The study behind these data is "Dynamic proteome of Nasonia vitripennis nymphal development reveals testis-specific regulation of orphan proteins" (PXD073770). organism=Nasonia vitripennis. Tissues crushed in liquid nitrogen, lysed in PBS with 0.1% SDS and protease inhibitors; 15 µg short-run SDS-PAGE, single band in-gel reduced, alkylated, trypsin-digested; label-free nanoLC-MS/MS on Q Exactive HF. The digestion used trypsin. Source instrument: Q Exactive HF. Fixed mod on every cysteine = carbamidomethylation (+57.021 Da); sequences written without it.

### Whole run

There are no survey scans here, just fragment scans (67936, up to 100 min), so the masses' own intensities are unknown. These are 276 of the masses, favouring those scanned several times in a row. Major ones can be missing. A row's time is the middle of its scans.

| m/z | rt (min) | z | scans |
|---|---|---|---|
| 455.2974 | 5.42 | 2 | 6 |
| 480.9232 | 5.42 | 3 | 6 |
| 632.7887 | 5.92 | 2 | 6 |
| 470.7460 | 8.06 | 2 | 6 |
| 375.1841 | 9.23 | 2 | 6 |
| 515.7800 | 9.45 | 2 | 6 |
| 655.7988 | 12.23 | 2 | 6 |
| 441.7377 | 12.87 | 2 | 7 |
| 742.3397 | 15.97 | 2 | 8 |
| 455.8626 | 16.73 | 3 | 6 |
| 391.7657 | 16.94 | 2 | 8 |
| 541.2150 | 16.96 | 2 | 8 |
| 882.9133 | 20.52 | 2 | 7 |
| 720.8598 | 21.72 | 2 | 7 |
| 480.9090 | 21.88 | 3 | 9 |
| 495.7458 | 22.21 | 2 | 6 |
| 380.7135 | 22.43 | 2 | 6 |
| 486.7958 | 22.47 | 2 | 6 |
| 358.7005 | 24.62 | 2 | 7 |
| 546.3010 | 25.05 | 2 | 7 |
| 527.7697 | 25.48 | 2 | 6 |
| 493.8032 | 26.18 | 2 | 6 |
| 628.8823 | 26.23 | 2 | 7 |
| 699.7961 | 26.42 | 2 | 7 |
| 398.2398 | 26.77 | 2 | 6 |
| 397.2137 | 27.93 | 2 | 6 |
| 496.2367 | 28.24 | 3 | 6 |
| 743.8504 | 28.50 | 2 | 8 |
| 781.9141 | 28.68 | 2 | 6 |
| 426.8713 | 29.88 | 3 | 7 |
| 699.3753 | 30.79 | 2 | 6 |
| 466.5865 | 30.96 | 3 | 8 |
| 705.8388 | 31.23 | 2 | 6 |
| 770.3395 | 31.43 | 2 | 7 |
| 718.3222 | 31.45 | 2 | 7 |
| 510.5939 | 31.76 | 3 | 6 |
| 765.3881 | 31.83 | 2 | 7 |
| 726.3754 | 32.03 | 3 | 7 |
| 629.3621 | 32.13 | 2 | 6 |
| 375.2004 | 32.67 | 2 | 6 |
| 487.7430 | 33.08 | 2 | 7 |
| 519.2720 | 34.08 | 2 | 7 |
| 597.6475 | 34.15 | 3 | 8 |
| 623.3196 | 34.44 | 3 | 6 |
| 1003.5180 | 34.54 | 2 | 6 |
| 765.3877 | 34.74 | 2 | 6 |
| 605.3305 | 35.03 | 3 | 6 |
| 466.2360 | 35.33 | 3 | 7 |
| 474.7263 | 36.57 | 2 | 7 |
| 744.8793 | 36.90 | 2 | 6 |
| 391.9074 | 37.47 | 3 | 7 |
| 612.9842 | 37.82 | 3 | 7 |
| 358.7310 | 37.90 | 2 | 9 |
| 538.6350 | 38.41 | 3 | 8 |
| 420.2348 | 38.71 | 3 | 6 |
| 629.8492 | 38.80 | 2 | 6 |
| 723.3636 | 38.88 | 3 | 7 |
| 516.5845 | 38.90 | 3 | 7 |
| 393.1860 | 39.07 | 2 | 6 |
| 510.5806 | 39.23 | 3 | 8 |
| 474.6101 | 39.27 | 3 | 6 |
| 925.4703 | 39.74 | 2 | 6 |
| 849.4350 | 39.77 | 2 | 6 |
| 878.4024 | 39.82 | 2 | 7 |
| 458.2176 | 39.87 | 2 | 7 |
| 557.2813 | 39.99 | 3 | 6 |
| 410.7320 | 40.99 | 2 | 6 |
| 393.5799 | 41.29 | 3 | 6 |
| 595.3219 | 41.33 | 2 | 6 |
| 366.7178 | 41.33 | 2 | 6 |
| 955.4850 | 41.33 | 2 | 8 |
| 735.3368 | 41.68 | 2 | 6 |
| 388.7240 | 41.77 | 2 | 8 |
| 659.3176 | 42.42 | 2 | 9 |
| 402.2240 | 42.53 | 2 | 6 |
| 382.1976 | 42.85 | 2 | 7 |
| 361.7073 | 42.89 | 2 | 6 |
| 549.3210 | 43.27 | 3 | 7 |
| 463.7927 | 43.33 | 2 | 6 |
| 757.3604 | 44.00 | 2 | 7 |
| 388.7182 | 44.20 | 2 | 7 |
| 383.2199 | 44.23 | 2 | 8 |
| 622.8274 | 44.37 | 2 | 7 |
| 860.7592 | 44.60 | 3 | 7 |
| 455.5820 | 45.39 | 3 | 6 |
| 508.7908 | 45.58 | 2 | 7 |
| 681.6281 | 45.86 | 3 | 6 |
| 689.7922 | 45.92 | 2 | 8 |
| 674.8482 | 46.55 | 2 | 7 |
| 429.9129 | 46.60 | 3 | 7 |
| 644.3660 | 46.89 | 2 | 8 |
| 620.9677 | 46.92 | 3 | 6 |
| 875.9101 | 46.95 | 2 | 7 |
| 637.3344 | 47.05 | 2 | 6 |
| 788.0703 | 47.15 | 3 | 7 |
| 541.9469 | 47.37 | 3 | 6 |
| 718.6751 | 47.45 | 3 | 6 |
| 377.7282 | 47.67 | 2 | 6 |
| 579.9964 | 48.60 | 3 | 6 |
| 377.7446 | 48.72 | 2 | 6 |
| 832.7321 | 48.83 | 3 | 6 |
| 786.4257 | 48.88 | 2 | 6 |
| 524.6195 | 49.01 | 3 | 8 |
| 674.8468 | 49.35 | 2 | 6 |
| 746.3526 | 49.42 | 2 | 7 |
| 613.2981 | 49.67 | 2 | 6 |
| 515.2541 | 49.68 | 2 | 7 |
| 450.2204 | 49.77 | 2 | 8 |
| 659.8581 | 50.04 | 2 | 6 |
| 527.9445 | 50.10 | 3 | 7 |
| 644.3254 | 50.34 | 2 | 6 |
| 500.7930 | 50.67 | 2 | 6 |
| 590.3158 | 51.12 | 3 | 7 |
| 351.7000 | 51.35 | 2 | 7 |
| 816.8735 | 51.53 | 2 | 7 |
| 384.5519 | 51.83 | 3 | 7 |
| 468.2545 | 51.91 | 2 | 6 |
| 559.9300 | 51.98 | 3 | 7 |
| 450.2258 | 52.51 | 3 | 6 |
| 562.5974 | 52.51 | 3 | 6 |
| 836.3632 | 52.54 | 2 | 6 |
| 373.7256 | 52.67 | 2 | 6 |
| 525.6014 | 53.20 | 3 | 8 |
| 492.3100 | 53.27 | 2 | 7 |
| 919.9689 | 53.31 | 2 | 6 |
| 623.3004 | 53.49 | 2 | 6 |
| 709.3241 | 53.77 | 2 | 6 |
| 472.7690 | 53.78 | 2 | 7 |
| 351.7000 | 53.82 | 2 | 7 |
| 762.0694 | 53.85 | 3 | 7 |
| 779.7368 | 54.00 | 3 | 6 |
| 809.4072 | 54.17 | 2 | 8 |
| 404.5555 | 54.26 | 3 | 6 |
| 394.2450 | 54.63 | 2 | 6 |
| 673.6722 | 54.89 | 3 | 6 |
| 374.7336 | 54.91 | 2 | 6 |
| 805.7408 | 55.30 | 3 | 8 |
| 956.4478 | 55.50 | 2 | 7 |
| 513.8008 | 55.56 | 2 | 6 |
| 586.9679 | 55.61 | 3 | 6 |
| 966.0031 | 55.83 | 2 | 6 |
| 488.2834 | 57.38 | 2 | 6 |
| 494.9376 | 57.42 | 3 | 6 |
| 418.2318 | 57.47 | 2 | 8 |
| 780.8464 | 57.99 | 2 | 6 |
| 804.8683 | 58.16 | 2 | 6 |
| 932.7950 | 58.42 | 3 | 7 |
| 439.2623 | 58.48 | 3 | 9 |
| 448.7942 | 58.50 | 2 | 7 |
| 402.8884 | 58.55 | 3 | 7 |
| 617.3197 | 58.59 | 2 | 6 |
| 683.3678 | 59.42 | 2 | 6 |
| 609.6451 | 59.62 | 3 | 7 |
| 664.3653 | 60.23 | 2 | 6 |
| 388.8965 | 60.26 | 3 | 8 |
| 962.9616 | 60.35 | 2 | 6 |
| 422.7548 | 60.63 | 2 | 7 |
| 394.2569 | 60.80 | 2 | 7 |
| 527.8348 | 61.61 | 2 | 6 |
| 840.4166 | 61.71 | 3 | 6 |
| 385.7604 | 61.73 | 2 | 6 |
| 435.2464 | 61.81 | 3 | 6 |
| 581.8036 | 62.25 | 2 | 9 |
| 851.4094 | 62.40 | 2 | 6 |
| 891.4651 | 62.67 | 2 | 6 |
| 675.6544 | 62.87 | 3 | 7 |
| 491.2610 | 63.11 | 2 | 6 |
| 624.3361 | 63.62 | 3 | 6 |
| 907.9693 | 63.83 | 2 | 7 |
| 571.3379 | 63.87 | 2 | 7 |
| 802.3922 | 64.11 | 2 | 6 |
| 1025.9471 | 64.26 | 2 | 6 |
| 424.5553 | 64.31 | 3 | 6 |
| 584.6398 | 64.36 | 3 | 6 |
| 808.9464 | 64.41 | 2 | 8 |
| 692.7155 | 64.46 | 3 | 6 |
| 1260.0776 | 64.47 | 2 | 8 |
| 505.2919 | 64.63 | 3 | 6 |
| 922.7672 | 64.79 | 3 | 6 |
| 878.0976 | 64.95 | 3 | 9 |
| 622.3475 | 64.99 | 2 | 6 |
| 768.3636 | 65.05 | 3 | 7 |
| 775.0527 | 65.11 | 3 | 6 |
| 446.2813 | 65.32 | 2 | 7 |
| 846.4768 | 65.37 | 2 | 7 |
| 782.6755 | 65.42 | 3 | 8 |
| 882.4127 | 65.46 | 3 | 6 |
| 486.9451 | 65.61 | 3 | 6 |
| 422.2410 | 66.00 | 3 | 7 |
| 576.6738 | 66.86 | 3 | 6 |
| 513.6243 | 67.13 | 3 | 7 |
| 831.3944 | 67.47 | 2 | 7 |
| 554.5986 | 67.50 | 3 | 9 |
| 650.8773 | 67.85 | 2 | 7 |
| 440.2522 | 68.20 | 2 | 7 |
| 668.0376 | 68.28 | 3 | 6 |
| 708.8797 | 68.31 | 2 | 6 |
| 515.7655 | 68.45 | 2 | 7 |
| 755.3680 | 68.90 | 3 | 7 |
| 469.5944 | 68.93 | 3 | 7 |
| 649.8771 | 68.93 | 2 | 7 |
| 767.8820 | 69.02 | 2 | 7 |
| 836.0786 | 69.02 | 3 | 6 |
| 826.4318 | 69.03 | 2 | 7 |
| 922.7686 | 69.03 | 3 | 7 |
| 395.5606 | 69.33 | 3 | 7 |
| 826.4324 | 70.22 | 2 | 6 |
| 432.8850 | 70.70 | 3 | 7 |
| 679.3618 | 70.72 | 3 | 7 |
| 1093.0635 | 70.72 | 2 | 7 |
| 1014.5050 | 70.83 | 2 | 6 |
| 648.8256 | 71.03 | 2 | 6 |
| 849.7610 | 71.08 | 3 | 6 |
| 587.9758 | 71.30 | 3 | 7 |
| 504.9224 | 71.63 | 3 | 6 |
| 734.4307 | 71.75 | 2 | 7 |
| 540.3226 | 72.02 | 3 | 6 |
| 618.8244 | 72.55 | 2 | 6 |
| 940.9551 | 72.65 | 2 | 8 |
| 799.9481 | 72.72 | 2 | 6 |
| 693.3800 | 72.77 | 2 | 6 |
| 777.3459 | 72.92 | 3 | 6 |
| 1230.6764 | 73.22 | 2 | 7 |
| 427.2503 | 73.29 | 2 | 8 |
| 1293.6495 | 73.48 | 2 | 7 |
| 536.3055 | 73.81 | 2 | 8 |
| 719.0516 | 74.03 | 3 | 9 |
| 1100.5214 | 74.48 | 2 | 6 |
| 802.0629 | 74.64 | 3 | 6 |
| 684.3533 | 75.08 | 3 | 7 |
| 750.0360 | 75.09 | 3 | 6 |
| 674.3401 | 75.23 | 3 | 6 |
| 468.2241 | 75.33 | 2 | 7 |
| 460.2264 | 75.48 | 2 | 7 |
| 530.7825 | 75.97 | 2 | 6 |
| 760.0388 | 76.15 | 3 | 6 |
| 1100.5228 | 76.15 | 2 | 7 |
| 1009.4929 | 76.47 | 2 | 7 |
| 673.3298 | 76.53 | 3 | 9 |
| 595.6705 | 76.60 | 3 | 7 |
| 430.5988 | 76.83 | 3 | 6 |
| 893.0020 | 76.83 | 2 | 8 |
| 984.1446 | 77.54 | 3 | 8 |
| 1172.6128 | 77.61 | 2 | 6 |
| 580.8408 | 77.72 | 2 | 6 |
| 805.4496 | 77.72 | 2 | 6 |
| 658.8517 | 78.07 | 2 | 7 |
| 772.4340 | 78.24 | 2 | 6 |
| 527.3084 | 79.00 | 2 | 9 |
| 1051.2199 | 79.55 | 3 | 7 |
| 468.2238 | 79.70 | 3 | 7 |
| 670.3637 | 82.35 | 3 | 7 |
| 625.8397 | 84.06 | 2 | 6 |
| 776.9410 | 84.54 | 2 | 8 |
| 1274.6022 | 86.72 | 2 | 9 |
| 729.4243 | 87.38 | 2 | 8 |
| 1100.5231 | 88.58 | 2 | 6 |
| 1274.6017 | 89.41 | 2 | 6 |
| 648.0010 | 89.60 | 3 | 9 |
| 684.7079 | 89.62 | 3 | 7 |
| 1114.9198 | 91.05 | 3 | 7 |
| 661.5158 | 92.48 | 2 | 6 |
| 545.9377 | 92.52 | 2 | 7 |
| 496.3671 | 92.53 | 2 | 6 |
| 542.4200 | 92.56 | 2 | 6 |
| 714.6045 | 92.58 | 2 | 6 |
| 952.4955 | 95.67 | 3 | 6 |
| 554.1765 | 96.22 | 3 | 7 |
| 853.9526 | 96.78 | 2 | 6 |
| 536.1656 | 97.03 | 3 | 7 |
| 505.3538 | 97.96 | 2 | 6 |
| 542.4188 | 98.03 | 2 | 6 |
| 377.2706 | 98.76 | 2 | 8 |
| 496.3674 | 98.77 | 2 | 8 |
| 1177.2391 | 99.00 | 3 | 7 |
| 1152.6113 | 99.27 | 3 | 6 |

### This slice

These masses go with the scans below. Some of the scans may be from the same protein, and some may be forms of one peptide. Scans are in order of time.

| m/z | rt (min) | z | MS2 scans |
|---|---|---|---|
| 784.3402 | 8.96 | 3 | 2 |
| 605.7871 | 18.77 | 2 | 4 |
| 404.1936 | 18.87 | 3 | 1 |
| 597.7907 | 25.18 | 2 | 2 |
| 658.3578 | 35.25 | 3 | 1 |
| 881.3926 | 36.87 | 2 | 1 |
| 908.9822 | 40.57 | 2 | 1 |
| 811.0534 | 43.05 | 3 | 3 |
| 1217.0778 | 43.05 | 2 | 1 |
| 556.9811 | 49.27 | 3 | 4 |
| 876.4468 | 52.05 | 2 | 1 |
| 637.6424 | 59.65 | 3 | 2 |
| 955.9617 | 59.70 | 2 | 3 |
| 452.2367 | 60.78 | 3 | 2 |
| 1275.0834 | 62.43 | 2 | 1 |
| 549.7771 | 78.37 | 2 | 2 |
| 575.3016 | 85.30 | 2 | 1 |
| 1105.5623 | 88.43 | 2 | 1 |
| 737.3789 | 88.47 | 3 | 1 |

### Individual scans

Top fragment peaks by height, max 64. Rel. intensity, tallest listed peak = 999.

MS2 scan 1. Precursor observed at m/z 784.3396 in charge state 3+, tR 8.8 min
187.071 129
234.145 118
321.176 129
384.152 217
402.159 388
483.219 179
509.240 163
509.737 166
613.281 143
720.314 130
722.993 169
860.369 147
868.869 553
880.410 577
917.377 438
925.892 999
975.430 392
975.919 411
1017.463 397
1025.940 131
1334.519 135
Peptide: GENTVNGDHSDAHHSTFSHSSK (high)
From: Class II aldolase/adducin N-terminal domain-containing protein (A0A7M7QTU0)
Peak identities:
- b2, 187.071
- y2, 234.145
- y3, 321.176
- b4-H2O, 384.152
- b4, 402.159
- b5-H2O, 483.219
- y9(2+), 509.240
- y9(2+) 13C, 509.737
- y11(2+), 613.281
- y16-NH3(2+), 860.369
- y16(2+), 868.869
- y8, 880.410
- y17-NH3(2+), 917.377
- y17(2+), 925.892
- y18(2+), 975.430
- y9, 1017.463
- y19(2+), 1025.940
- b13, 1334.519

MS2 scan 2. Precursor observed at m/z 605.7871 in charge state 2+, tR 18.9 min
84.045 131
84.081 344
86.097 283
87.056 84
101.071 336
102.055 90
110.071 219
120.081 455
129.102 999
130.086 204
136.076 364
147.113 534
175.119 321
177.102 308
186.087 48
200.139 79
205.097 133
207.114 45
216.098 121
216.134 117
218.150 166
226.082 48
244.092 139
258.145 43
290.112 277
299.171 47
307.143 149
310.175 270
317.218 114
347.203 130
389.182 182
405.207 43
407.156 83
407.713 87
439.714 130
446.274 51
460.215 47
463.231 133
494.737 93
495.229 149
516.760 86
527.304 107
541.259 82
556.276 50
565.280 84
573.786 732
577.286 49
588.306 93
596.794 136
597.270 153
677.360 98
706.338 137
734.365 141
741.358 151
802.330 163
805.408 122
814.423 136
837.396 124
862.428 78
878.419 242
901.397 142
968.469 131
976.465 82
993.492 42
Peptide: GFQHNAM[Oxidation]VYK (very high)
From: Class II aldolase/adducin N-terminal domain-containing protein (A0A7M7QTU0)
Peak identities:
- immonium Q-NH3, 84.045
- immonium K-NH3, 84.081
- immonium N, 87.056
- immonium Q, 101.071
- immonium H, 110.071
- immonium F, 120.081
- y1-H2O, 129.102
- y1-NH3, 130.086
- immonium Y, 136.076
- y1, 147.113
- a2, 177.102
- b2, 205.097
- y2, 310.175
- y7-CH4SO(2+), 407.713
- y7(2+), 439.714
- y8-NH3(2+), 495.229
- y4, 556.276
- precursor-CH4SO(2+), 573.786
- precursor-NH3(2+), 597.270
- y6-CH4SO, 677.360
- y6, 741.358
- b7, 802.330
- y7-CH4SO, 814.423
- b8-CH4SO, 837.396
- y7, 878.419
- b8, 901.397

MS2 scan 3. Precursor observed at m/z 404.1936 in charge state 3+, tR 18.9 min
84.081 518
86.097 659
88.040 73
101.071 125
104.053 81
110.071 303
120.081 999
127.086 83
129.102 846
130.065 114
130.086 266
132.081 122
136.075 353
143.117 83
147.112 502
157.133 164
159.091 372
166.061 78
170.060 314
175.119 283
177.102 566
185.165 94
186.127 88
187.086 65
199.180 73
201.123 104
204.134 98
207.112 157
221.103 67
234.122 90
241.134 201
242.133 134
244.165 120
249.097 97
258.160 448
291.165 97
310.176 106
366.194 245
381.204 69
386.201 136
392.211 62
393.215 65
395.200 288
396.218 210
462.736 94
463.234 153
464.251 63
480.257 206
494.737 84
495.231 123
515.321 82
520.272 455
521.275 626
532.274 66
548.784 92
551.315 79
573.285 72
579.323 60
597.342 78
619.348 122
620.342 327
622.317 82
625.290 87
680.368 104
Peptide: GFQHNAM[Oxidation]VYK (low)
From: Class II aldolase/adducin N-terminal domain-containing protein (A0A7M7QTU0), if the peptide is right
Peak identities:
- immonium K-NH3, 84.081
- immonium Q, 101.071
- immonium M, 104.053
- immonium H, 110.071
- immonium F, 120.081
- y1-H2O, 129.102
- y1-NH3, 130.086
- immonium Y, 136.075
- y1, 147.112
- a2, 177.102
- b2-H2O, 187.086
- y2, 310.176
- y3-NH3, 392.211
- y8-NH3(2+), 495.231

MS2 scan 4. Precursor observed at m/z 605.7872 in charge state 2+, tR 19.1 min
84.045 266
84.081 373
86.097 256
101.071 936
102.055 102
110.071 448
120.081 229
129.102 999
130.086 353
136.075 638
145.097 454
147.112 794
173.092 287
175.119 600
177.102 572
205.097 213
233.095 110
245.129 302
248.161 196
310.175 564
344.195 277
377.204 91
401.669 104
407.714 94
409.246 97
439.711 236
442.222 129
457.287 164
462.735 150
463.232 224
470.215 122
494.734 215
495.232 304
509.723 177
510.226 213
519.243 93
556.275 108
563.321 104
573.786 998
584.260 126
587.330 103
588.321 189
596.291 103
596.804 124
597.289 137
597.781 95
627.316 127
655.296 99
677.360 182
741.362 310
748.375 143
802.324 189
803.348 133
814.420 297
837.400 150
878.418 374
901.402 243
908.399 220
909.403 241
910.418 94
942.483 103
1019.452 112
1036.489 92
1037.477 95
Same precursor as scan 2 and at about the same time. Shared peaks include that scan's b7, b8, y1, y2, y4, y6, y7 and y7(2+).
Peptide: GFQHNAM[Oxidation]VYK (very high)
From: Class II aldolase/adducin N-terminal domain-containing protein (A0A7M7QTU0)
Peak identities:
- immonium Q-NH3, 84.045
- immonium K-NH3, 84.081
- immonium Q, 101.071
- immonium H, 110.071
- immonium F, 120.081
- y1-H2O, 129.102
- y1-NH3, 130.086
- immonium Y, 136.075
- y1, 147.112
- a2, 177.102
- b2, 205.097
- y2, 310.175
- b7(2+), 401.669
- y7-CH4SO(2+), 407.714
- y3, 409.246
- y7(2+), 439.711
- a4, 442.222
- b4, 470.215
- y8-NH3(2+), 495.232
- y4, 556.275
- y5-CH4SO, 563.321
- precursor-CH4SO(2+), 573.786
- b5, 584.260
- y5, 627.316
- b6, 655.296
- y6-CH4SO, 677.360
- y6, 741.362
- b7, 802.324
- y7-CH4SO, 814.420
- b8-CH4SO, 837.400
- y7, 878.418
- b8, 901.402
- y8-CH4SO, 942.483

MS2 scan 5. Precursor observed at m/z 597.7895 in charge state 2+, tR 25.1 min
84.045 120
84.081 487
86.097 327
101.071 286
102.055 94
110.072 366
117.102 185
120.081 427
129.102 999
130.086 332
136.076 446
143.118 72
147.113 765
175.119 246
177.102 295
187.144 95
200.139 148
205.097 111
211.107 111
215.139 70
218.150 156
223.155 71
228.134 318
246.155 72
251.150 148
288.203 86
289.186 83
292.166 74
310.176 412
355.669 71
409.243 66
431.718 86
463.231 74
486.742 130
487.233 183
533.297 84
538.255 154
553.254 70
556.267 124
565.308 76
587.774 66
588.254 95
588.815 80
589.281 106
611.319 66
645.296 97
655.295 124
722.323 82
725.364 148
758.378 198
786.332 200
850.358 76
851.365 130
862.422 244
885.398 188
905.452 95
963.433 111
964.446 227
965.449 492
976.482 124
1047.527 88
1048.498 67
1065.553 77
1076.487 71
Against scan 2, this peptide measures about 16.00 Da lighter. Recurring here: that scan's b2, y1 and y2. Shifted by that mass, divided by the ion's charge: scan 2's b7 to 786.332, b8 to 885.398, y6 to 725.364, y7 to 862.422, y7(2+) to 431.718.
Peptide: GFQHNAMVYK (very high)
From: Class II aldolase/adducin N-terminal domain-containing protein (A0A7M7QTU0)
Peak identities:
- immonium Q-NH3, 84.045
- immonium K-NH3, 84.081
- immonium Q, 101.071
- immonium H, 110.072
- immonium F, 120.081
- y1-H2O, 129.102
- y1-NH3, 130.086
- immonium Y, 136.076
- y1, 147.113
- a2, 177.102
- b2, 205.097
- y2-H2O, 292.166
- y2, 310.176
- y3, 409.243
- y7(2+), 431.718
- y8-NH3(2+), 487.233
- precursor-NH3(2+), 589.281
- y5, 611.319
- b6, 655.295
- y6, 725.364
- b7, 786.332
- y7, 862.422
- b8, 885.398

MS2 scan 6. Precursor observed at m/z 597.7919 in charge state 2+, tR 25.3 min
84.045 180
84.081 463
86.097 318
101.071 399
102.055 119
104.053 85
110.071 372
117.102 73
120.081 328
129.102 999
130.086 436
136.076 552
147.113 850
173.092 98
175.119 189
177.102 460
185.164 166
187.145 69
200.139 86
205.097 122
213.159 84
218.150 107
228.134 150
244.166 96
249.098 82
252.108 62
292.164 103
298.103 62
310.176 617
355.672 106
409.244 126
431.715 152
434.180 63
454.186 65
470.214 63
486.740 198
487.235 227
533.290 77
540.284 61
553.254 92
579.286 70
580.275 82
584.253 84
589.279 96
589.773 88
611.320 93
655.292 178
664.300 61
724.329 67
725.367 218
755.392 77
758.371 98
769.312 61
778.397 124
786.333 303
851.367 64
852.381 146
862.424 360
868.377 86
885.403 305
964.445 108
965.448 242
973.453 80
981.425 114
The same precursor as scan 5 and at about the same time. Shared peaks include scan 5's b8, y1, y2, y3, y5, y6, y7 and y7(2+).
Peptide: GFQHNAMVYK (very high)
From: Class II aldolase/adducin N-terminal domain-containing protein (A0A7M7QTU0)
Peak identities:
- immonium Q-NH3, 84.045
- immonium K-NH3, 84.081
- immonium Q, 101.071
- immonium M, 104.053
- immonium H, 110.071
- immonium F, 120.081
- y1-H2O, 129.102
- y1-NH3, 130.086
- immonium Y, 136.076
- y1, 147.113
- a2, 177.102
- b2, 205.097
- int(HN), 252.108
- y2-H2O, 292.164
- y2, 310.176
- y3, 409.244
- y7(2+), 431.715
- int(HNAM), 454.186
- b4, 470.214
- y8-NH3(2+), 487.235
- y4, 540.284
- b5, 584.253
- precursor-NH3(2+), 589.279
- y5, 611.320
- b6, 655.292
- y6, 725.367
- b7-NH3, 769.312
- b7, 786.333
- y7, 862.424
- b8-NH3, 868.377
- b8, 885.403
- y8-NH3, 973.453

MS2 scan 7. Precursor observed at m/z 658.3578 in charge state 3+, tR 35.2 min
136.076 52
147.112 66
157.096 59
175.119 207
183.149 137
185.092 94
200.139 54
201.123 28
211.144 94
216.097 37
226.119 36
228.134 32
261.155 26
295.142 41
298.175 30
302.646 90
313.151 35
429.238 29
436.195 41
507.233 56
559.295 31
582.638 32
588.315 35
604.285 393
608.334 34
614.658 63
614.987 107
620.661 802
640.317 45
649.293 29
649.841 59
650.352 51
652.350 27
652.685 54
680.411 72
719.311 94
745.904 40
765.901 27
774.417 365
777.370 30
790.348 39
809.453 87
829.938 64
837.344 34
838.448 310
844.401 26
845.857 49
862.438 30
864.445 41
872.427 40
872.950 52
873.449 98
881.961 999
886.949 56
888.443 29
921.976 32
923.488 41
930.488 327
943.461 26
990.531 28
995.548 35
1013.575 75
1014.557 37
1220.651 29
Peptide: LPSQGNRPQSVETYLKR (very high)
From: NADP-dependent oxidoreductase domain-containing protein (A0A7M7G3Z9)
Peak identities:
- immonium Y, 136.076
- int(PS-CO), 157.096
- y1, 175.119
- a2, 183.149
- int(PS), 185.092
- y3-NH3(2+), 200.139
- b2, 211.144
- int(SQ), 216.097
- int(PQ), 226.119
- int(PSQ-H2O), 295.142
- b3, 298.175
- int(PSQ), 313.151
- y16(3+), 620.661
- int(PSQGNR), 640.317
- precursor-H2O(3+), 652.350
- precursor-NH3(3+), 652.685
- y5, 680.411
- y12(2+), 745.904
- y13-NH3(2+), 765.901
- y13(2+), 774.417
- y6, 809.453
- y14-NH3(2+), 829.938
- y14(2+), 838.448
- y15-H2O(2+), 872.950
- y15-NH3(2+), 873.449
- y15(2+), 881.961
- y16-NH3(2+), 921.976
- y16(2+), 930.488
- y8, 995.548
- y10, 1220.651

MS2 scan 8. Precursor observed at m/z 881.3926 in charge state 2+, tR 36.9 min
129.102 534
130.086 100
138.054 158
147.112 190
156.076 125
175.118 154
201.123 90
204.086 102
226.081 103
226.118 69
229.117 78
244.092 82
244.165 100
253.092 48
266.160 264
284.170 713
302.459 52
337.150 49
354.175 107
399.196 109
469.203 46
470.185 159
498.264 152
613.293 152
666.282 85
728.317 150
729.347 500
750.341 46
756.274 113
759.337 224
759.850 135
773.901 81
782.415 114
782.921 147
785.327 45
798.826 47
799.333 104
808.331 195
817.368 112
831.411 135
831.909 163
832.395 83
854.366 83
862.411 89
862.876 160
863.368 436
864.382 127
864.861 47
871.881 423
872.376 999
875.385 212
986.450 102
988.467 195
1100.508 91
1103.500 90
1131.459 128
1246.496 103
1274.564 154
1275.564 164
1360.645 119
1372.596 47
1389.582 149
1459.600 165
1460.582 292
Peptide: QDKDGNDLFDDVDHK picked at isotope +1 (very high)
From: NADP-dependent oxidoreductase domain-containing protein (A0A7M7G3Z9)
Peak identities:
- y1-H2O, 129.102
- y1-NH3, 130.086
- y1, 147.112
- int(DL-CO), 201.123
- b2-H2O, 226.081
- int(DL), 229.117
- b2, 244.092
- int(DH), 253.092
- y2-H2O, 266.160
- y2, 284.170
- b3-H2O, 354.175
- y3, 399.196
- b4-H2O, 469.203
- b4-NH3, 470.185
- y4, 498.264
- y5, 613.293
- y6, 728.317
- y13-H2O(2+), 750.341
- b7-NH3, 756.274
- y13(2+), 759.337
- b14-H2O(2+), 798.826
- b14-H2O(2+) 13C, 799.333
- precursor-H2O(2+), 871.881
- precursor-NH3(2+), 872.376
- y7, 875.385
- y8, 988.467
- y9, 1103.500
- b10-NH3, 1131.459
- y11, 1274.564
- y11 13C, 1275.564
- y12, 1389.582
- b13-H2O, 1459.600
- b13-NH3, 1460.582

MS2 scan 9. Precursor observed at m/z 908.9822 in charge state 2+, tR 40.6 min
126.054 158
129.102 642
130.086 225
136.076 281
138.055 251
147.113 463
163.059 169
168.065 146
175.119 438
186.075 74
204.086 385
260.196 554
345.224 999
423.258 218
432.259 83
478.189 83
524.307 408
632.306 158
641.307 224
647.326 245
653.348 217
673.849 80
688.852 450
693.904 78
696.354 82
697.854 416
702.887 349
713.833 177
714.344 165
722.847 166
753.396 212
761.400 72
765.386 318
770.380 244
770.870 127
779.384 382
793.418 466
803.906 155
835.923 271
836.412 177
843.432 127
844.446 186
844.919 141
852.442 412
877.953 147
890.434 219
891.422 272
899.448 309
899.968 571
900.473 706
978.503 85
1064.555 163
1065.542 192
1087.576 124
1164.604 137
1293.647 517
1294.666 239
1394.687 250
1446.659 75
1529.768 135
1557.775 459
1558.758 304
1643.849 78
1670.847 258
Relative to scan 7, this peptide measures about 156.10 Da lighter. Moved by the same mass, divided by the ion's charge: scan 7's y5 to 524.307 (y4 here), y6 to 653.348 (y5 here), y10 to 1064.555 (y9 here), y13(2+) to 696.354 (y12(2+) here), y15(2+) to 803.906 (y14(2+) here).
Peptide: LPSQGNRPQSVETYLK (very high)
From: NADP-dependent oxidoreductase domain-containing protein (A0A7M7G3Z9)
Peak identities:
- y1-H2O, 129.102
- y1-NH3, 130.086
- immonium Y, 136.076
- y1, 147.113
- y2, 260.196
- y3, 423.258
- y4, 524.307
- b12(2+), 647.326
- y5, 653.348
- b13-H2O(2+), 688.852
- y12(2+), 696.354
- b13(2+), 697.854
- b7, 753.396
- b14-H2O(2+), 770.380
- b14-NH3(2+), 770.870
- b14(2+), 779.384
- y14(2+), 803.906
- b15(2+), 835.923
- y15-H2O(2+), 843.432
- y15(2+), 852.442
- precursor-H2O(2+), 899.968
- precursor-NH3(2+), 900.473
- b9, 978.503
- y9, 1064.555
- b10, 1065.542
- b11, 1164.604
- b12, 1293.647
- b13, 1394.687
- a14, 1529.768
- b14, 1557.775
- b15, 1670.847

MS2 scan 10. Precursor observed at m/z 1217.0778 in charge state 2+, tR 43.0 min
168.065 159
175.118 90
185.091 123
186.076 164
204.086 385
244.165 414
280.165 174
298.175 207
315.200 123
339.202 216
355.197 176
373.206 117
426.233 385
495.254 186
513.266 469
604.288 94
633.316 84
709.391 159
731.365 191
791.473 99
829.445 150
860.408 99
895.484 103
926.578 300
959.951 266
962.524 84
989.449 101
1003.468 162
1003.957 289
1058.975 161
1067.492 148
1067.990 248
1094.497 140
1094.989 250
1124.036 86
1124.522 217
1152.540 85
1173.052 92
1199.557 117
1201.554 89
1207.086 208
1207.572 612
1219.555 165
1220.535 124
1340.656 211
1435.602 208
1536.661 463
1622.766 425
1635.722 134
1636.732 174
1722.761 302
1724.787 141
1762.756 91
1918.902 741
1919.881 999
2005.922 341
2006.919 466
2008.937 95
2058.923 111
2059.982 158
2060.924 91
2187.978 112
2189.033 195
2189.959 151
Peptide: SPIQSPVSVTSETEEESRDEPK picked at isotope +2 (very high)
From: Class II aldolase/adducin N-terminal domain-containing protein (A0A7M7QTU0)
Peak identities:
- b2, 185.091
- y2, 244.165
- b3-H2O, 280.165
- b3, 298.175
- int(PIQ), 339.202
- y3-H2O, 355.197
- y3, 373.206
- b4, 426.233
- b5-H2O, 495.254
- b5, 513.266
- b7, 709.391
- y6, 731.365
- y7, 860.408
- b9, 895.484
- y17(2+), 959.951
- y8, 989.449
- y18(2+), 1003.468
- y19-NH3(2+), 1058.975
- y19(2+), 1067.492
- y19(2+) 13C, 1067.990
- b20(2+), 1094.497
- b20(2+) 13C, 1094.989
- y20(2+), 1124.036
- precursor-H2O(2+), 1207.086
- precursor-NH3(2+), 1207.572
- y10, 1219.555
- y12, 1435.602
- y13, 1536.661
- y14, 1635.722
- y14 13C, 1636.732
- y15, 1722.761
- y17, 1918.902
- y18, 2005.922
- y18 13C, 2006.919
- b19, 2058.923
- b20, 2187.978

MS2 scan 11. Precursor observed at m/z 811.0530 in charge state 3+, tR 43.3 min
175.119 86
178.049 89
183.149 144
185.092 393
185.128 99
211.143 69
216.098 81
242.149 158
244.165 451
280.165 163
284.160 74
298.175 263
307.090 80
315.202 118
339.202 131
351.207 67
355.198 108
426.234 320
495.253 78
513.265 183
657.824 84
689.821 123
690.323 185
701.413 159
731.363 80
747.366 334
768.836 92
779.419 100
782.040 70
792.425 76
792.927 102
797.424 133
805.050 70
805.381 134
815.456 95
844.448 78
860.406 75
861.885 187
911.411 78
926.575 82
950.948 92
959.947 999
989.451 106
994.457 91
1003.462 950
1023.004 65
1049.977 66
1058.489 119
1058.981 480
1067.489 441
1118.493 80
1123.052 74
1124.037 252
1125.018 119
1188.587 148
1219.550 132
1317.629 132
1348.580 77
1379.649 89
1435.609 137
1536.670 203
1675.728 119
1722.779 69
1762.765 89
Peptide: SPIQSPVSVTSETEEESRDEPK (very high)
From: Class II aldolase/adducin N-terminal domain-containing protein (A0A7M7QTU0)
Peak identities:
- int(PI-CO), 183.149
- b2, 185.092
- int(PI), 211.143
- int(QS), 216.098
- int(IQ), 242.149
- y2, 244.165
- b3-H2O, 280.165
- int(SPV), 284.160
- b3, 298.175
- int(PIQ), 339.202
- y3-H2O, 355.198
- b4, 426.234
- b5-H2O, 495.253
- b5, 513.265
- y6, 731.363
- y13(2+), 768.836
- y21(3+), 782.040
- precursor-H2O(3+), 805.050
- precursor-NH3(3+), 805.381
- y7, 860.406
- y15(2+), 861.885
- y16(2+), 911.411
- y17-H2O(2+), 950.948
- y17(2+), 959.947
- y8, 989.451
- y18-H2O(2+), 994.457
- y18(2+), 1003.462
- y19-H2O(2+), 1058.489
- y19-NH3(2+), 1058.981
- y19(2+), 1067.489
- y9, 1118.493
- y20(2+), 1124.037
- y10, 1219.550
- y11, 1348.580
- y12, 1435.609
- y13, 1536.670
- y15, 1722.779

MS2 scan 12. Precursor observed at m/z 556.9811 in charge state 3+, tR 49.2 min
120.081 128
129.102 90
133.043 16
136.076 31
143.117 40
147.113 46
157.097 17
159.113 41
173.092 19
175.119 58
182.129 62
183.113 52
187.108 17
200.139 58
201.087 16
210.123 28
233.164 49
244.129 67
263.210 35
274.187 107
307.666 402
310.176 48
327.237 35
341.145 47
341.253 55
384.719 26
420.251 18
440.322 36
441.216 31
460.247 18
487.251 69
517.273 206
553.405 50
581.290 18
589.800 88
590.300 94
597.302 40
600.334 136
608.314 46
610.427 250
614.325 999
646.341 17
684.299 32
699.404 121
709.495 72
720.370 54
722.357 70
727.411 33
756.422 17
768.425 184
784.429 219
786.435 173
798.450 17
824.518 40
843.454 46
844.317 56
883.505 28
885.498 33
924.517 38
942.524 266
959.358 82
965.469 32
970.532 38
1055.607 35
Peptide: no peptide assigned

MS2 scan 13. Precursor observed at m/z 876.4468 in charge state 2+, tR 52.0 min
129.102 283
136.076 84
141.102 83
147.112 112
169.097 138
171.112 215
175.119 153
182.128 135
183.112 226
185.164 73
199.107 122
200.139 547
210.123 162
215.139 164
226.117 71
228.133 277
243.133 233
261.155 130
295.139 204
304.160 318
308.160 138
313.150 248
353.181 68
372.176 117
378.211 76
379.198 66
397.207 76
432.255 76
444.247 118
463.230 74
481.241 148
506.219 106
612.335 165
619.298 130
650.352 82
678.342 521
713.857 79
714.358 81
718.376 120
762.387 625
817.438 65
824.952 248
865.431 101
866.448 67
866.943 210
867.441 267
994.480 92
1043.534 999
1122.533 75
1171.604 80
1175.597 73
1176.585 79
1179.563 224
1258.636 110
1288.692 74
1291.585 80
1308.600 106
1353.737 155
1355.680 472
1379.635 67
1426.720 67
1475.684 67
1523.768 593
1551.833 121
Peptide: QVPAPSQPEVVLSDER picked at isotope +1 (high); Q[Deamidated]VPAPSQPEVVLSDER (very low)
From: Class II aldolase/adducin N-terminal domain-containing protein (A0A7M7QTU0)
Peak identities under the best match:
- int(PA-CO), 141.102
- int(PA), 169.097
- y1, 175.119
- a2, 200.139
- b2-H2O, 210.123
- int(QP), 226.117
- b2, 228.133
- int(PSQ-H2O), 295.139
- y2, 304.160
- b3-NH3, 308.160
- int(PSQ), 313.150
- int(PAPS), 353.181
- b4-H2O, 378.211
- b4-NH3, 379.198
- int(PAPSQ), 481.241
- y4, 506.219
- y5, 619.298
- y12(2+), 678.342
- y13(2+), 713.857
- y13(2+) 13C, 714.358
- y6, 718.376
- y14(2+), 762.387
- y7, 817.438
- precursor-H2O(2+), 866.943
- precursor-NH3(2+), 867.441
- y9, 1043.534
- y10, 1171.604
- y11, 1258.636
- y12, 1355.680
- y13, 1426.720
- y14, 1523.768

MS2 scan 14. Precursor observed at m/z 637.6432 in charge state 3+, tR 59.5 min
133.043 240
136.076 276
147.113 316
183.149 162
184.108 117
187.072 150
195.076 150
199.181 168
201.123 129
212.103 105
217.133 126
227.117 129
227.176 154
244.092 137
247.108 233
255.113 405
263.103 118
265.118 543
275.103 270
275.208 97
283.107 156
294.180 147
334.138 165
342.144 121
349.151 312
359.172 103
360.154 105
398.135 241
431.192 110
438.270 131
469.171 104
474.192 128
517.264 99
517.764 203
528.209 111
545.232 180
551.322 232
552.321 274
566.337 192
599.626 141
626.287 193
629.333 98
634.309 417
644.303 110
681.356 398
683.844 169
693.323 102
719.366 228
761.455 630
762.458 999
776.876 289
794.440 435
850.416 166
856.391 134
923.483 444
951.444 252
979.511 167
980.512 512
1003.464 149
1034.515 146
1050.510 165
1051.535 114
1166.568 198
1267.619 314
Peptide: NPFDAVTDQELDQYKK (very high)
From: Class II aldolase/adducin N-terminal domain-containing protein (A0A7M7QTU0)
Peak identities:
- immonium Y, 136.076
- y1, 147.113
- a2, 184.108
- int(DA), 187.072
- b2-NH3, 195.076
- int(VT), 201.123
- b2, 212.103
- int(DQ), 244.092
- int(FD), 263.103
- y2, 275.208
- int(FDA), 334.138
- b3-NH3, 342.144
- b3, 359.172
- int(PFD), 360.154
- int(PFDA), 431.192
- y3, 438.270
- b4, 474.192
- y8-H2O(2+), 517.264
- y8-NH3(2+), 517.764
- b5-NH3, 528.209
- b5, 545.232
- y4, 566.337
- y15(3+), 599.626
- b6-H2O, 626.287
- y10(2+), 634.309
- b6, 644.303
- y5, 681.356
- y11(2+), 683.844
- y12(2+), 719.366
- y13(2+), 776.876
- y6, 794.440
- y14(2+), 850.416
- y7, 923.483
- y8-NH3, 1034.515
- y8, 1051.535
- y9, 1166.568
- y10, 1267.619

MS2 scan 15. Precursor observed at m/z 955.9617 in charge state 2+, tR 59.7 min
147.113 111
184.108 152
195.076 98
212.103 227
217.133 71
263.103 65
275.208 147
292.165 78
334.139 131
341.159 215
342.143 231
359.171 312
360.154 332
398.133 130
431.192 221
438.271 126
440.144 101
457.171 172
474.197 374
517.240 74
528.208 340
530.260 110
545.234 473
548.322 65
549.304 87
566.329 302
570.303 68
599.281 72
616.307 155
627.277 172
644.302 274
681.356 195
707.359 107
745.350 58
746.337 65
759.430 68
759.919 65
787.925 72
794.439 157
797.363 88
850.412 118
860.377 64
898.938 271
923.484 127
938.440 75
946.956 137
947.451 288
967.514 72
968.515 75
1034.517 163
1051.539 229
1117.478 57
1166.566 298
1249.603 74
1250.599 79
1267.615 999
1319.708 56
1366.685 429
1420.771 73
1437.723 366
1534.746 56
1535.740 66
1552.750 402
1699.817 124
The same neutral mass as scan 14, at another charge and at about the same time. The peaks in common include that scan's y4, y5, y6, y7, y8, y9, y10 and y14(2+).
Peptide: NPFDAVTDQELDQYKK (very high)
From: Class II aldolase/adducin N-terminal domain-containing protein (A0A7M7QTU0)
Peak identities:
- y1, 147.113
- a2, 184.108
- b2-NH3, 195.076
- b2, 212.103
- int(FD), 263.103
- y2, 275.208
- int(YK), 292.165
- int(FDA), 334.139
- b3-H2O, 341.159
- b3-NH3, 342.143
- b3, 359.171
- int(PFD), 360.154
- int(PFDA), 431.192
- y3, 438.271
- b4-NH3, 457.171
- b4, 474.197
- a5, 517.240
- b5-NH3, 528.208
- int(PFDAV), 530.260
- b5, 545.234
- y4-H2O, 548.322
- y4-NH3, 549.304
- y4, 566.329
- a6, 616.307
- b6-NH3, 627.277
- b6, 644.302
- y5, 681.356
- b7, 745.350
- y6, 794.439
- y14(2+), 850.412
- b8, 860.377
- y15(2+), 898.938
- y7, 923.484
- precursor-H2O(2+), 946.956
- precursor-NH3(2+), 947.451
- y8-NH3, 1034.517
- y8, 1051.539
- b10, 1117.478
- y9, 1166.566
- y10-H2O, 1249.603
- y10-NH3, 1250.599
- y10, 1267.615
- y11, 1366.685
- y12, 1437.723
- y13-H2O, 1534.746
- y13-H2O 13C, 1535.740
- y13, 1552.750
- y14, 1699.817

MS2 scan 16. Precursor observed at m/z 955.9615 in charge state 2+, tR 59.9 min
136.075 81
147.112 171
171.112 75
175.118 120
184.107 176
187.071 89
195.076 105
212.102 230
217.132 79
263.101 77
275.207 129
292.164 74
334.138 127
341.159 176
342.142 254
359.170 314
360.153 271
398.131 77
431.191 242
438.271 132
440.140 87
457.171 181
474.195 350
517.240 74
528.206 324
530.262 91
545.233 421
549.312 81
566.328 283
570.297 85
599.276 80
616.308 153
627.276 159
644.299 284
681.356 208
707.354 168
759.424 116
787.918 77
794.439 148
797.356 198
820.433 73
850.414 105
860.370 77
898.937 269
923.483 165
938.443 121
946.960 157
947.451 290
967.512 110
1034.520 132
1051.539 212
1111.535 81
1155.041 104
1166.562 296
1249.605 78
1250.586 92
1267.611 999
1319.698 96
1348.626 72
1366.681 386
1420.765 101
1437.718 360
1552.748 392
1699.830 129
The same precursor as scan 15 and at about the same time. Shared peaks include scan 15's y9, y10, y11, y12, y13, y14, y14(2+) and y15(2+).
Peptide: NPFDAVTDQELDQYKK (very high)
From: Class II aldolase/adducin N-terminal domain-containing protein (A0A7M7QTU0)
Peak identities:
- immonium Y, 136.075
- y1, 147.112
- int(AV), 171.112
- a2, 184.107
- int(DA), 187.071
- b2-NH3, 195.076
- b2, 212.102
- int(FD), 263.101
- y2, 275.207
- int(YK), 292.164
- int(FDA), 334.138
- b3-H2O, 341.159
- b3-NH3, 342.142
- b3, 359.170
- int(PFD), 360.153
- int(PFDA), 431.191
- y3, 438.271
- b4-NH3, 457.171
- b4, 474.195
- a5, 517.240
- b5-NH3, 528.206
- int(PFDAV), 530.262
- b5, 545.233
- y4, 566.328
- a6, 616.308
- b6-NH3, 627.276
- b6, 644.299
- y5, 681.356
- y6, 794.439
- y14(2+), 850.414
- b8, 860.370
- y15(2+), 898.937
- y7, 923.483
- precursor-H2O(2+), 946.960
- precursor-NH3(2+), 947.451
- y8-NH3, 1034.520
- y8, 1051.539
- y9, 1166.562
- y10-H2O, 1249.605
- y10-NH3, 1250.586
- y10, 1267.611
- y11, 1366.681
- y12, 1437.718
- y13, 1552.748
- y14, 1699.830

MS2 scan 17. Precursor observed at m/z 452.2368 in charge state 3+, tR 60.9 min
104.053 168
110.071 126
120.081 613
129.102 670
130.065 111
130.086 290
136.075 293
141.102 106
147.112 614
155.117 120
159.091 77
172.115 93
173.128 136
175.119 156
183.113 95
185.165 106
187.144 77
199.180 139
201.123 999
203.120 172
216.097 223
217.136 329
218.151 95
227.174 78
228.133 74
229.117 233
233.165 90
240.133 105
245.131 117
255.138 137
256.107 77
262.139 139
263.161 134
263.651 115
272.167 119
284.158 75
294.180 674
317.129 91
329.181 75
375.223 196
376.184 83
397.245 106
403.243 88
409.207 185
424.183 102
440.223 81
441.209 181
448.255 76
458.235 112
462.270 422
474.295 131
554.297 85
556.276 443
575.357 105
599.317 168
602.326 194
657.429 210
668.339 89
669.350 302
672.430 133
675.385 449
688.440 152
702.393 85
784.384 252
Peptide: QKSNIDIFDFK (very high)
From: NADP-dependent oxidoreductase domain-containing protein (A0A7M7G3Z9)
Peak identities:
- b2-H2O(2+), 120.081
- y1-H2O, 129.102
- y1-NH3, 130.086
- y1, 147.112
- b2-NH3, 240.133
- y2, 294.180
- int(DIF), 376.184
- y3, 409.207
- b4-H2O, 440.223
- b4-NH3, 441.209
- b4, 458.235
- b5-NH3, 554.297
- y4, 556.276
- b6-H2O, 668.339
- y6, 784.384
Probably mixed in: TNLLPFAK, charge 2, m/z 452.27; its peaks: b2 216.097, y2 218.151, b3 329.181, y4 462.270, y5 575.357, y6 688.440

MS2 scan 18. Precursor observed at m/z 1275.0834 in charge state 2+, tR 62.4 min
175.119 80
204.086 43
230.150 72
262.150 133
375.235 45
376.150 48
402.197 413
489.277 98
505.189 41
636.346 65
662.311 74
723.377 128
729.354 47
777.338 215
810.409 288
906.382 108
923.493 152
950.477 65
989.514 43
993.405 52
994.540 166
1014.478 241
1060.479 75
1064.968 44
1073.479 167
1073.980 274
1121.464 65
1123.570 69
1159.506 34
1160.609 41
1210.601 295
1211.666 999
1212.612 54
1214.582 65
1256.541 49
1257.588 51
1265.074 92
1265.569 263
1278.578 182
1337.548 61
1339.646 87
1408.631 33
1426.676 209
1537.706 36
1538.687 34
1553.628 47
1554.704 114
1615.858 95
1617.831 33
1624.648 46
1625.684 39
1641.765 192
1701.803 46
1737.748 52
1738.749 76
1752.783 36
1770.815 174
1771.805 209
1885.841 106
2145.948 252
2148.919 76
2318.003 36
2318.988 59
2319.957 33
Peptide: TKGDPYDESQSESEALSSFNISR picked at isotope +2 (very high)
From: Class II aldolase/adducin N-terminal domain-containing protein (A0A7M7QTU0)
Peak identities:
- y1, 175.119
- b2, 230.150
- y2, 262.150
- y3, 375.235
- int(DPY), 376.150
- b4, 402.197
- y4, 489.277
- int(PYDE), 505.189
- y5, 636.346
- b6, 662.311
- y6, 723.377
- b7, 777.338
- y7, 810.409
- b8, 906.382
- y8, 923.493
- b9, 993.405
- y9, 994.540
- y19-NH3(2+), 1064.968
- y19(2+), 1073.479
- y19(2+) 13C, 1073.980
- b10, 1121.464
- y10, 1123.570
- y21(2+), 1159.506
- y11, 1210.601
- precursor-H2O(2+), 1265.074
- precursor-NH3(2+), 1265.569
- b12, 1337.548
- y12, 1339.646
- y13, 1426.676
- y14-NH3, 1537.706
- b14, 1553.628
- b15, 1624.648
- y15, 1641.765
- b16, 1737.748
- b16 13C, 1738.749
- y16-H2O, 1752.783
- y16, 1770.815
- y16 13C, 1771.805
- y17, 1885.841
- y19, 2145.948
- y21, 2318.003
- y21 13C, 2318.988

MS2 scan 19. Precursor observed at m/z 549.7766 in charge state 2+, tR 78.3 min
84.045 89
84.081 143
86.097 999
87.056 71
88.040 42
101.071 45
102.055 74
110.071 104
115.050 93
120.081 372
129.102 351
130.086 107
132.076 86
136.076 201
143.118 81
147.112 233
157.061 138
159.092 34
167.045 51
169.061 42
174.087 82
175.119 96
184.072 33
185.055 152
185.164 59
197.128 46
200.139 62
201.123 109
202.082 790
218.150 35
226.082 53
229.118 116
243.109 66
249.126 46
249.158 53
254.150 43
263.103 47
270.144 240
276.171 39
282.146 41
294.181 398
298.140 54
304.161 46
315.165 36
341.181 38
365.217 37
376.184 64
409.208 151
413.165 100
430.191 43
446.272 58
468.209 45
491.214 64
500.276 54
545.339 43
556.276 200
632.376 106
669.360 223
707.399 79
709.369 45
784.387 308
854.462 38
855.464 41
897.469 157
Against scan 17, this peptide measures about 256.15 Da lighter. The peaks in common include that scan's y1, y2, y3, y4 and y6. Moved by the same mass: scan 17's b4 to 202.082 (b2 here).
Peptide: SNIDIFDFK (very high)
From: NADP-dependent oxidoreductase domain-containing protein (A0A7M7G3Z9)
Peak identities:
- immonium K-NH3, 84.081
- immonium L/I, 86.097
- immonium N, 87.056
- immonium D, 88.040
- immonium F, 120.081
- y1-H2O, 129.102
- y1-NH3, 130.086
- y1, 147.112
- a2, 174.087
- b2-H2O, 184.072
- b2-NH3, 185.055
- int(ID-CO), 201.123
- b2, 202.082
- int(ID), 229.118
- int(FD), 263.103
- y2-H2O, 276.171
- y2, 294.181
- b3-NH3, 298.140
- b3, 315.165
- int(DIF), 376.184
- y3, 409.208
- b4-NH3, 413.165
- b4, 430.191
- int(DIFD), 491.214
- y4, 556.276
- y5, 669.360
- y6, 784.387
- y7, 897.469

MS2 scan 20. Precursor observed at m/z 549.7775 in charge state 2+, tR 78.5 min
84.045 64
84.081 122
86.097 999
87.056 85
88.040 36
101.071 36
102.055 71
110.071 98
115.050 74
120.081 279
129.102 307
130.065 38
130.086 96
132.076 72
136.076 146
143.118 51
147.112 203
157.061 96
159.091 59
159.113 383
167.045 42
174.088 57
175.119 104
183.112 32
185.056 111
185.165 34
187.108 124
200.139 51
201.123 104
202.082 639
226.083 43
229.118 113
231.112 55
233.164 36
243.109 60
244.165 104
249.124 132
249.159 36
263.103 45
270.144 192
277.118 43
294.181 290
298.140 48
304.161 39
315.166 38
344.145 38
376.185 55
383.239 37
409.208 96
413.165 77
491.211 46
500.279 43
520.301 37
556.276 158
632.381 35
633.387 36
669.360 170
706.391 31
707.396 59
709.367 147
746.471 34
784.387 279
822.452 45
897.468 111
The same precursor as scan 19 and at about the same time. Recurring here: scan 19's b3, y1, y2, y3, y4, y5, y6 and y7.
Peptide: SNIDIFDFK (very high)
From: NADP-dependent oxidoreductase domain-containing protein (A0A7M7G3Z9)
Peak identities:
- immonium K-NH3, 84.081
- immonium L/I, 86.097
- immonium N, 87.056
- immonium D, 88.040
- immonium F, 120.081
- y1-H2O, 129.102
- y1-NH3, 130.086
- y1, 147.112
- a2, 174.088
- b2-NH3, 185.056
- int(ID-CO), 201.123
- b2, 202.082
- int(ID), 229.118
- int(FD), 263.103
- y2, 294.181
- b3-NH3, 298.140
- b3, 315.166
- int(DIF), 376.185
- y3, 409.208
- b4-NH3, 413.165
- int(DIFD), 491.211
- y4, 556.276
- y5, 669.360
- y6, 784.387
- y7, 897.468

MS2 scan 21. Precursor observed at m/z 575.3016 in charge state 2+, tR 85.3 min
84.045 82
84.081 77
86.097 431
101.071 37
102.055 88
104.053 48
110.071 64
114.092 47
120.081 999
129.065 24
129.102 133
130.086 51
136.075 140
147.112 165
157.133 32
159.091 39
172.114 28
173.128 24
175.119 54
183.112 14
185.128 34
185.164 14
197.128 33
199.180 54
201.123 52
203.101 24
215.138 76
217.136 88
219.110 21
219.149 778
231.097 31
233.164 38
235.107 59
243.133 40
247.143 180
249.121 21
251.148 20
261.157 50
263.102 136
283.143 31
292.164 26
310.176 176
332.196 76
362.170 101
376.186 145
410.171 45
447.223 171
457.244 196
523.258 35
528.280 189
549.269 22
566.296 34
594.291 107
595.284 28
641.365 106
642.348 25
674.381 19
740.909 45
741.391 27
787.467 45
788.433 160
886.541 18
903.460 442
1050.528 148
Peptide: VFDFLAFYK (very high)
From: NADP-dependent oxidoreductase domain-containing protein (A0A7M7G3Z9)
Peak identities:
- immonium K-NH3, 84.081
- immonium L/I, 86.097
- immonium F, 120.081
- y1-H2O, 129.102
- y1-NH3, 130.086
- immonium Y, 136.075
- y1, 147.112
- int(LA-CO), 157.133
- int(LA), 185.128
- a2, 219.149
- int(FL-CO), 233.164
- int(FD-CO), 235.107
- b2, 247.143
- int(FL), 261.157
- int(FD), 263.102
- y2-H2O, 292.164
- y2, 310.176
- int(FLA), 332.196
- b3, 362.170
- int(DFL), 376.186
- int(FDF), 410.171
- int(DFLA), 447.223
- y3, 457.244
- int(FDFL), 523.258
- y4, 528.280
- precursor-H2O(2+), 566.296
- y5, 641.365
- y6, 788.433
- y7, 903.460
- y8, 1050.528

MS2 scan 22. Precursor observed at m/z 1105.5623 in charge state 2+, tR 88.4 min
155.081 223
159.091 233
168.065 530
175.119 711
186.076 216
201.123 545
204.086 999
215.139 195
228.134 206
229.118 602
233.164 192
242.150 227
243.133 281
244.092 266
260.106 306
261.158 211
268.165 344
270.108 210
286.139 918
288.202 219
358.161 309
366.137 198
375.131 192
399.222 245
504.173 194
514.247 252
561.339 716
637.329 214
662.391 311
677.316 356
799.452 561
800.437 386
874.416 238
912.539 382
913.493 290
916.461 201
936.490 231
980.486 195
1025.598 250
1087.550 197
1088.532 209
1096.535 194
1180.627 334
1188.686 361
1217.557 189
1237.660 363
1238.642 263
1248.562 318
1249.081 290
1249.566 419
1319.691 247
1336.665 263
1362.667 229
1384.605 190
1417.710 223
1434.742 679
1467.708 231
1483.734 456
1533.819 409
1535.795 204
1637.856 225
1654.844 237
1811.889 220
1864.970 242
Peptide: DLGLDYVDMYLIHTPFAVK (very high)
From: NADP-dependent oxidoreductase domain-containing protein (A0A7M7G3Z9)
Peak identities:
- a2, 201.123
- b2, 229.118
- b3, 286.139
- b4, 399.222
- b5, 514.247
- y5, 561.339
- y6, 662.391
- b6, 677.316
- y7, 799.452
- y8, 912.539
- y9, 1025.598
- y10, 1188.686
- y12-NH3, 1417.710
- y12, 1434.742
- y13, 1533.819
- y15, 1811.889

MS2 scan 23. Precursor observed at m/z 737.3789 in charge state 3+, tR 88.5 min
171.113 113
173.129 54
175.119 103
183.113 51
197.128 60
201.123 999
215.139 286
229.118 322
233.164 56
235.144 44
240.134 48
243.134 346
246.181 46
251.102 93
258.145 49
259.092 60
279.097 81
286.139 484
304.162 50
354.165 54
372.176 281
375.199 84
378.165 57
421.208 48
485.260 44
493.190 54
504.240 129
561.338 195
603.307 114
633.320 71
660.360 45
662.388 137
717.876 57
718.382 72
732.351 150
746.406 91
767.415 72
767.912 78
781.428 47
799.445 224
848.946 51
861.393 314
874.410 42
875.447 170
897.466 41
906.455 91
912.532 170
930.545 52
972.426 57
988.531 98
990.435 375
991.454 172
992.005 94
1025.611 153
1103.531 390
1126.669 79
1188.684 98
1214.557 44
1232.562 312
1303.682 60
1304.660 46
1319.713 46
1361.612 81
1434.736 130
The same neutral mass as scan 22, at another charge and at about the same time. Shared peaks include scan 22's b3, y5, y6, y7, y8, y9, y10 and y12.
Peptide: DLGLDYVDMYLIHTPFAVK (very high)
From: NADP-dependent oxidoreductase domain-containing protein (A0A7M7G3Z9)
Peak identities:
- int(LG), 171.113
- a2, 201.123
- b2, 229.118
- y2, 246.181
- int(DY-CO), 251.102
- a3, 258.145
- int(DY), 279.097
- b3, 286.139
- int(DYV), 378.165
- int(DYVD), 493.190
- y5, 561.338
- y11(2+), 660.360
- y6, 662.388
- y12(2+), 717.876
- y12(2+) 13C, 718.382
- y13(2+), 767.415
- y13(2+) 13C, 767.912
- y7-H2O, 781.428
- y7, 799.445
- y14(2+), 848.946
- y15(2+), 906.455
- y8, 912.532
- y9, 1025.611
- y10, 1188.684
- y11, 1319.713
- y12, 1434.736
Probably mixed in: IEELEEEVEAER, charge 2, m/z 737.85; its peaks: y1 175.119, b2 243.134, y2 304.162, b3 372.176, y3 375.199, b4 485.260, y4 504.240, y5 603.307, y6 732.351, y7 861.393, y8 990.435, y10 1232.562, y11 1361.612

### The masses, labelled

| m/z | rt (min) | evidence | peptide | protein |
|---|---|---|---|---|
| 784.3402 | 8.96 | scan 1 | GENTVNGDHSDAHHSTFSHSSK | Class II aldolase/adducin N-terminal domain-containing protein (A0A7M7QTU0) |
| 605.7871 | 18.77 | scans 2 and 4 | GFQHNAM[Oxidation]VYK | Class II aldolase/adducin N-terminal domain-containing protein (A0A7M7QTU0) |
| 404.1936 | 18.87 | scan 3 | GFQHNAM[Oxidation]VYK (uncertain) | Class II aldolase/adducin N-terminal domain-containing protein (A0A7M7QTU0), if the peptide is right |
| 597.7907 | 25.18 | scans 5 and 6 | GFQHNAMVYK | Class II aldolase/adducin N-terminal domain-containing protein (A0A7M7QTU0) |
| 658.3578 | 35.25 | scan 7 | LPSQGNRPQSVETYLKR | NADP-dependent oxidoreductase domain-containing protein (A0A7M7G3Z9) |
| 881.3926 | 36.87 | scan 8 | QDKDGNDLFDDVDHK picked at isotope +1 | NADP-dependent oxidoreductase domain-containing protein (A0A7M7G3Z9) |
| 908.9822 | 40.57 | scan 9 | LPSQGNRPQSVETYLK | NADP-dependent oxidoreductase domain-containing protein (A0A7M7G3Z9) |
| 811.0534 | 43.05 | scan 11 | SPIQSPVSVTSETEEESRDEPK | Class II aldolase/adducin N-terminal domain-containing protein (A0A7M7QTU0) |
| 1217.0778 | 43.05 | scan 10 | SPIQSPVSVTSETEEESRDEPK picked at isotope +2 | Class II aldolase/adducin N-terminal domain-containing protein (A0A7M7QTU0) |
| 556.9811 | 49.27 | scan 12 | unknown | - |
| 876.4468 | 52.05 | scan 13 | QVPAPSQPEVVLSDER picked at isotope +1 | Class II aldolase/adducin N-terminal domain-containing protein (A0A7M7QTU0) |
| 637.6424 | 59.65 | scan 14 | NPFDAVTDQELDQYKK | Class II aldolase/adducin N-terminal domain-containing protein (A0A7M7QTU0) |
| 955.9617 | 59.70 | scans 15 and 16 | NPFDAVTDQELDQYKK | Class II aldolase/adducin N-terminal domain-containing protein (A0A7M7QTU0) |
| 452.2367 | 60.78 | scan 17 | QKSNIDIFDFK | NADP-dependent oxidoreductase domain-containing protein (A0A7M7G3Z9) |
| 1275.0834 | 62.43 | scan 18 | TKGDPYDESQSESEALSSFNISR picked at isotope +2 | Class II aldolase/adducin N-terminal domain-containing protein (A0A7M7QTU0) |
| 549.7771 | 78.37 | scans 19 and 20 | SNIDIFDFK | NADP-dependent oxidoreductase domain-containing protein (A0A7M7G3Z9) |
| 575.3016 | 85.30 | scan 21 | VFDFLAFYK | NADP-dependent oxidoreductase domain-containing protein (A0A7M7G3Z9) |
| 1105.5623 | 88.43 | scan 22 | DLGLDYVDMYLIHTPFAVK | NADP-dependent oxidoreductase domain-containing protein (A0A7M7G3Z9) |
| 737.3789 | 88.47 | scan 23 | DLGLDYVDMYLIHTPFAVK | NADP-dependent oxidoreductase domain-containing protein (A0A7M7G3Z9) |

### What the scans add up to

- Scans 1, 2, 4, 5, 6, 10, 11, 13, 14, 15, 16 and 18: 6 peptides of Class II aldolase/adducin N-terminal domain-containing protein (A0A7M7QTU0). These scans cover residues 596-605, 611-626, 632-654, 664-685, 693-708 and 764-785 of its 828 residues. Scan 3 may belong here too.
- Scans 7, 8, 9, 17, 19, 20, 21, 22 and 23: 7 peptides of NADP-dependent oxidoreductase domain-containing protein (A0A7M7G3Z9). These scans cover residues 99-115, 119-137, 146-160, 294-304 and 324-332 of its 345 residues.